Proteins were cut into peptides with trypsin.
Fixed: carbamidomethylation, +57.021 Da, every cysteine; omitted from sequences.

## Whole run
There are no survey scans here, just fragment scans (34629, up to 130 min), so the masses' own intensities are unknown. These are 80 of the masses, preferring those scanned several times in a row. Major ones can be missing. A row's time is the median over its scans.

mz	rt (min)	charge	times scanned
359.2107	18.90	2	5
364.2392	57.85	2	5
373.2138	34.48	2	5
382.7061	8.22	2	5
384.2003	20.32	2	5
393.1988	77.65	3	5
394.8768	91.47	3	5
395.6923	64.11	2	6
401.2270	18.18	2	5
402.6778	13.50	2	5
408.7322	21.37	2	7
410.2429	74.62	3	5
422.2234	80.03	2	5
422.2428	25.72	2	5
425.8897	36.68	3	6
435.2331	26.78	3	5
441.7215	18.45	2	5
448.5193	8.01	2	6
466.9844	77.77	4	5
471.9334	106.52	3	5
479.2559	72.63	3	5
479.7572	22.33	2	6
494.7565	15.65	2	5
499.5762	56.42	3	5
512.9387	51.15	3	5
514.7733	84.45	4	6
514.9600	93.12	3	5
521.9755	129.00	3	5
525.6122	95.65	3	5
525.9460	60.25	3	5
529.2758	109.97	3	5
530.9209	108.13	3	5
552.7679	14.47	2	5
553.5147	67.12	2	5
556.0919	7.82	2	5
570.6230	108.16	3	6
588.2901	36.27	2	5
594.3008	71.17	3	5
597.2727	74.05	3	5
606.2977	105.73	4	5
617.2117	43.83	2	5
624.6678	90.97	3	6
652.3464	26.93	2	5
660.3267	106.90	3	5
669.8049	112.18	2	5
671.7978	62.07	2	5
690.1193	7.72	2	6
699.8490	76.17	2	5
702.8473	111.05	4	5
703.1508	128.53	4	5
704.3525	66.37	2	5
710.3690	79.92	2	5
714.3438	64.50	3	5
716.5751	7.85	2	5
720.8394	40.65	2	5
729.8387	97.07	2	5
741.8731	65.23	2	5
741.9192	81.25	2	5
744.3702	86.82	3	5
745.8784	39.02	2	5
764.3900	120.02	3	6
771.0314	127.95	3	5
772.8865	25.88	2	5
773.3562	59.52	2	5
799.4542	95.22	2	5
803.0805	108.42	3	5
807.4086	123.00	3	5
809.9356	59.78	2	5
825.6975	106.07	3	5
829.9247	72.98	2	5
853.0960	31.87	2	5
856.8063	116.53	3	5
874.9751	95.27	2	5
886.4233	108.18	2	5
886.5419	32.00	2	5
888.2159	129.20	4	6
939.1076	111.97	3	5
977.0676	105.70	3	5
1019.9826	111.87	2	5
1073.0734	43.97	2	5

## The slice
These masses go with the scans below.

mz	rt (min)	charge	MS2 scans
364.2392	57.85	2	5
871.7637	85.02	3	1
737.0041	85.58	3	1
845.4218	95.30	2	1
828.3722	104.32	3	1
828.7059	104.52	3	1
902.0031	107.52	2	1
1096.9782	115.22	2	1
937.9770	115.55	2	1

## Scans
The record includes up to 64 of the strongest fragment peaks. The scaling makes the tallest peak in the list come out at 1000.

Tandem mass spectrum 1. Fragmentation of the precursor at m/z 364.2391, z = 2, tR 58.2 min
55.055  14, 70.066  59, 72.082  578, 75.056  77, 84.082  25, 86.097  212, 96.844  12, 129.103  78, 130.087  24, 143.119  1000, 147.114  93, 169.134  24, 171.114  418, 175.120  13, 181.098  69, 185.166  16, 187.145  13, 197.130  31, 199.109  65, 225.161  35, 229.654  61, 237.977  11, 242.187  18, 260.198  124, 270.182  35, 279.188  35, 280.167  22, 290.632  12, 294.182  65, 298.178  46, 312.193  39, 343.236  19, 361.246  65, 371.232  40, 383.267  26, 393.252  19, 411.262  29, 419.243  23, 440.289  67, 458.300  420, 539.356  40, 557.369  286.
ID: GIVPTIK [99%]
Peak annotations: 70.07 [immonium P], 72.08 [immonium V], 84.08 [immonium K-NH3], 86.10 [immonium L/I], 129.10 [y1-H2O], 130.09 [y1-NH3], 143.12 [a2], 147.11 [y1], 169.13 [internal VP-CO], 171.11 [b2], 181.10 [internal PT-H2O], 197.13 [internal VP], 199.11 [internal PT], 229.65 [y4++], 242.19 [a3], 260.20 [y2], 270.18 [b3], 279.19 [y5++], 280.17 [internal VPT-H2O], 294.18 [internal PTI-H2O], 298.18 [internal VPT], 312.19 [internal PTI], 343.24 [y3-H2O], 361.25 [y3], 411.26 [internal IVPT], 440.29 [y4-H2O], 458.30 [y4], 539.36 [y5-H2O], 557.37 [y5]

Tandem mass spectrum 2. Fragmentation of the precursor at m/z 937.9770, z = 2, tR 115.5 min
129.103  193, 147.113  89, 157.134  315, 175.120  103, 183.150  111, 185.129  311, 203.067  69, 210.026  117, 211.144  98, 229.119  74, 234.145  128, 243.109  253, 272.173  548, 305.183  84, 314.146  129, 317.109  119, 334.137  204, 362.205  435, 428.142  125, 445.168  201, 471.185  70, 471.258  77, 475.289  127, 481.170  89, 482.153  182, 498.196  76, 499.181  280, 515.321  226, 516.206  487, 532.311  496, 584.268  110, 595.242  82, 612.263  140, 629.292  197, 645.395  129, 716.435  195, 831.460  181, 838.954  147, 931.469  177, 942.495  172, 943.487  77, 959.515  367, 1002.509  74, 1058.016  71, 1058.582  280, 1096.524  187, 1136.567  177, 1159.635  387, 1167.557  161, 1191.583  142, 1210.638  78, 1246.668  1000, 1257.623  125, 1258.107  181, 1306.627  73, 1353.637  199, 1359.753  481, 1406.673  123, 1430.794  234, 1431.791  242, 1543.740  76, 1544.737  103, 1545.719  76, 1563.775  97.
ID: SDNQALSTVQDALGLGASK [99%]
Peak annotations: 129.10 [y1-H2O], 147.11 [y1], 157.13 [internal AL-CO], 185.13 [internal AL], 203.07 [b2], 234.15 [y2], 243.11 [internal NQ], 305.18 [y3], 314.15 [internal NQA], 317.11 [b3], 362.21 [y4], 428.14 [b4-NH3], 445.17 [b4], 471.26 [y10-H2O++], 475.29 [y5], 498.20 [b5-H2O], 499.18 [b5-NH3], 516.21 [b5], 532.31 [y6], 612.26 [b6-NH3], 629.29 [b6], 645.40 [y7], 716.44 [y8], 831.46 [y9], 942.50 [y10-NH3], 959.52 [y10], 1058.58 [y11], 1159.64 [y12], 1246.67 [y13], 1359.75 [y14], 1430.79 [y15], 1431.79 [y15 13C]

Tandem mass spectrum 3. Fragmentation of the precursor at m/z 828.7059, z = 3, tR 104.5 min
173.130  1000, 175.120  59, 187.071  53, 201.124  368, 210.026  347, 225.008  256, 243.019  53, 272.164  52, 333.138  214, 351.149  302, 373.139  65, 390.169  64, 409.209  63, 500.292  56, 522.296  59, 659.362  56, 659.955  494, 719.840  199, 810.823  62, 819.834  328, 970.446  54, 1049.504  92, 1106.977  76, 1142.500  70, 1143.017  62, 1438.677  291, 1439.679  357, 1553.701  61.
ID: SIAGENEETNPYEFQDHLFDK selected as M+1 [55%] / SIAGENEETN(deam)PYEFQDHLFDK [25%] / SIAGEN(deam)EETNPYEFQDHLFDK [5%]
The extra dalton could be deamidation or an isotope peak.
Peak annotations (best match): 173.13 [a2], 187.07 [internal GE], 201.12 [b2], 272.16 [b3], 373.14 [internal ENE], 390.17 [internal PYE], 409.21 [y3], 522.30 [y4], 659.36 [y5], 719.84 [y11++], 1049.50 [y8], 1142.50 [b11], 1438.68 [y11], 1439.68 [y11 13C]

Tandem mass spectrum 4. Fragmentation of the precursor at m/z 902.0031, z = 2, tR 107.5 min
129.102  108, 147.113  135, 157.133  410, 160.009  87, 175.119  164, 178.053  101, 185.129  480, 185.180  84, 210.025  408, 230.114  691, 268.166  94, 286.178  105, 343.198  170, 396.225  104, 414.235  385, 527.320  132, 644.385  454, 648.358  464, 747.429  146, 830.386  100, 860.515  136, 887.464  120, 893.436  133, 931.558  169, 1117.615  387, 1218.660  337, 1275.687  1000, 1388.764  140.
ID: unknown
Some peaks fit a peptide that may have been co-isolated: AITQLGTGEALVSTLEAK/2 at m/z 901.50, with 147.11 [y1], 185.13 [b2], 286.18 [b3], 414.24 [b4], 527.32 [b5], 648.36 [y6], 747.43 [y7], 860.52 [y8], 1117.62 [y11], 1218.66 [y12], 1275.69 [y13], 1388.76 [y14]

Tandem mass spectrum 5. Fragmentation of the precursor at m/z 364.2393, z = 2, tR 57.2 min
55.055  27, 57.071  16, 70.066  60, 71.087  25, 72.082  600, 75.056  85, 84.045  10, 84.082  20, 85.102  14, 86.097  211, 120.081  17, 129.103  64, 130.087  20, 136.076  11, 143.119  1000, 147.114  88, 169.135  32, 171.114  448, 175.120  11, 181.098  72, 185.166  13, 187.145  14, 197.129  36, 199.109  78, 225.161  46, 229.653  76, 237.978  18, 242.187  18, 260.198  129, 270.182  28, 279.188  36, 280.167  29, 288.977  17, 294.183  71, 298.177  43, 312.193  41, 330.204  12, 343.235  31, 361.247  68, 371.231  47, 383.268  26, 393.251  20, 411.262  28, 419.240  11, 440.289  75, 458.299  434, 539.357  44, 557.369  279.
Same precursor as scan 1. The peaks in common include scan 1's b3, y1, y2, y3, y4, y4++, y5 and y5++.
ID: GIVPTIK [99%]
Peak annotations: 70.07 [immonium P], 72.08 [immonium V], 84.08 [immonium K-NH3], 86.10 [immonium L/I], 129.10 [y1-H2O], 130.09 [y1-NH3], 143.12 [a2], 147.11 [y1], 169.14 [internal VP-CO], 171.11 [b2], 181.10 [internal PT-H2O], 197.13 [internal VP], 199.11 [internal PT], 229.65 [y4++], 242.19 [a3], 260.20 [y2], 270.18 [b3], 279.19 [y5++], 280.17 [internal VPT-H2O], 294.18 [internal PTI-H2O], 298.18 [internal VPT], 312.19 [internal PTI], 343.24 [y3-H2O], 361.25 [y3], 411.26 [internal IVPT], 440.29 [y4-H2O], 458.30 [y4], 539.36 [y5-H2O], 557.37 [y5]

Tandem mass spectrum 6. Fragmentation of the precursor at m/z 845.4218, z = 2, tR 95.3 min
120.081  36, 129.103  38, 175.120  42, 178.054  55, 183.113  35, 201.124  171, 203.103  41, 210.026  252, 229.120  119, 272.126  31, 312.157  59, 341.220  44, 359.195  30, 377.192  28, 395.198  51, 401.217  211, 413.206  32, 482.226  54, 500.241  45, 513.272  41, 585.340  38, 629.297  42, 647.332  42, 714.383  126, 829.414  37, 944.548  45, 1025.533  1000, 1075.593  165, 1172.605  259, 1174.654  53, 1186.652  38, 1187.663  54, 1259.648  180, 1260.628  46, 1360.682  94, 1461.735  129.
ID: EVTTSFPVDEALPER [99%]
Peak annotations: 120.08 [immonium F], 175.12 [y1], 201.12 [a2], 203.10 [internal TT], 229.12 [b2], 312.16 [b3-H2O], 401.22 [y3], 413.21 [b4-H2O], 500.24 [b5-H2O], 513.27 [y9++], 585.34 [y5], 714.38 [y6], 829.41 [y7], 1025.53 [y9], 1172.61 [y10], 1259.65 [y11], 1360.68 [y12], 1461.74 [y13]

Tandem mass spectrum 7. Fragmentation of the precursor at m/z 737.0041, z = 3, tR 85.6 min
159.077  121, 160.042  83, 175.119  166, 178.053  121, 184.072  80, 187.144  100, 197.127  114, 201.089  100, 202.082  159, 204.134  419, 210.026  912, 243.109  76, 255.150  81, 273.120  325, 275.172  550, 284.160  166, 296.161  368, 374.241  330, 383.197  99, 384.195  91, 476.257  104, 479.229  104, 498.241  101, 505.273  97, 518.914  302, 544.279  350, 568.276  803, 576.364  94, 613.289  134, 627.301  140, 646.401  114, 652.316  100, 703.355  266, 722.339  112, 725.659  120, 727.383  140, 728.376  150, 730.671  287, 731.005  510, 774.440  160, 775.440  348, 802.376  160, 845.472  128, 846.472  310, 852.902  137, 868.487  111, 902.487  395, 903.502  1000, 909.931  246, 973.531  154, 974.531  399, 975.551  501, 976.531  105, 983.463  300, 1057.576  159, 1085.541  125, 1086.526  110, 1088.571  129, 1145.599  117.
ID: QNFNTNWTDGDRDEQLVR selected as M+1 [70%] / QN(deam)FNTNWTDGDRDEQLVR [15%]
The extra dalton could be deamidation or an isotope peak.
Peak annotations (best match): 175.12 [y1], 243.11 [b2], 544.28 [y9++], 652.32 [y11++], 730.67 [precursor-H2O+++], 731.01 [precursor-NH3+++], 802.38 [y13++], 852.90 [y14++], 909.93 [y15++], 983.46 [y16++]

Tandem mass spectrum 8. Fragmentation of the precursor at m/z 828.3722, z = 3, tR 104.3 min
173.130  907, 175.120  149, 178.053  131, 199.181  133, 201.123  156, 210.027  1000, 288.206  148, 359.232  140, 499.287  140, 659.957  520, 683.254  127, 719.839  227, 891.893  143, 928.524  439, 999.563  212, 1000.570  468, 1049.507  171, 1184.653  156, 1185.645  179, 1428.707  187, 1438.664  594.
ID: SIAGENEETNPYEFQDHLFDK [60%]
Peak annotations: 173.13 [a2], 201.12 [b2], 719.84 [y11++], 891.89 [y14++], 1049.51 [y8], 1438.66 [y11]

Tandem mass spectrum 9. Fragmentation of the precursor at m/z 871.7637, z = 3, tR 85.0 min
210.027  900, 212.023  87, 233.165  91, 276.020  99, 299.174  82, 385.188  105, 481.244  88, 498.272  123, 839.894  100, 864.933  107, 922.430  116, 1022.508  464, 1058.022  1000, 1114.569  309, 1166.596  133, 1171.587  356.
ID: AAQNLATVDDRLTGSTTNFSATTEK selected as M+1 [90%]
Peak annotations: 299.17 [internal NLA], 385.19 [b4], 481.24 [b5-NH3], 498.27 [b5], 864.93 [y16++], 1022.51 [y19++], 1058.02 [y20++], 1114.57 [y21++], 1171.59 [y22++]

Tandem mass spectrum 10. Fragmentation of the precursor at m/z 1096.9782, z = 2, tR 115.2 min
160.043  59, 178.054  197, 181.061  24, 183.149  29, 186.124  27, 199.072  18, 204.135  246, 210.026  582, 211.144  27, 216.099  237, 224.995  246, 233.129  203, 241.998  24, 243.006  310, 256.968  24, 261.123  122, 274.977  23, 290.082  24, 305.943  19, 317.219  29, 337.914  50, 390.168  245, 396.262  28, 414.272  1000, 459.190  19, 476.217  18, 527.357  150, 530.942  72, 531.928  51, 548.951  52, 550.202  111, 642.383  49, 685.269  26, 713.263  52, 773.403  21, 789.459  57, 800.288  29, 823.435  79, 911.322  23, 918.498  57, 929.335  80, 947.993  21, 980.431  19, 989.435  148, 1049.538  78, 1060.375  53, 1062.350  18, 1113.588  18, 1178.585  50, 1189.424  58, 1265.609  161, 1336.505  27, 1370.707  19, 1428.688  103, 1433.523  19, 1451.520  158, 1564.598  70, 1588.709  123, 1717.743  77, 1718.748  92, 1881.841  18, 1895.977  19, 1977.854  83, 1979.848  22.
ID: SQPYECYSEMEFDIPIGK [99%]
Peak annotations: 183.15 [internal IP-CO], 186.12 [y2-H2O], 199.07 [b2-NH3], 204.14 [y2], 211.14 [internal IP], 216.10 [b2], 233.13 [internal PY-CO], 261.12 [internal PY], 290.08 [internal EC], 317.22 [y3], 390.17 [internal PYE], 396.26 [y4-H2O], 414.27 [y4], 459.19 [b4-NH3], 476.22 [b4], 527.36 [y5], 550.20 [internal PYEC], 642.38 [y6], 713.26 [internal PYECY], 789.46 [y7], 911.32 [b7-NH3], 918.50 [y8], 980.43 [y16-H2O++], 989.44 [y16++], 1049.54 [y9], 1178.59 [y10], 1265.61 [y11], 1428.69 [y12], 1588.71 [y13], 1717.74 [y14], 1718.75 [y14 13C], 1977.85 [y16]

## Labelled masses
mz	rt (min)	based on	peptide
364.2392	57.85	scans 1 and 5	GIVPTIK
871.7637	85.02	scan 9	AAQNLATVDDRLTGSTTNFSATTEK selected as M+1
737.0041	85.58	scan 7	QNFNTNWTDGDRDEQLVR selected as M+1 (uncertain)
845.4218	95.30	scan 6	EVTTSFPVDEALPER
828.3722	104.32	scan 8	SIAGENEETNPYEFQDHLFDK (uncertain)
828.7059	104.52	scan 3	SIAGENEETNPYEFQDHLFDK selected as M+1 (uncertain)
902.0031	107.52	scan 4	no label
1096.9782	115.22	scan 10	SQPYECYSEMEFDIPIGK
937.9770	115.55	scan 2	SDNQALSTVQDALGLGASK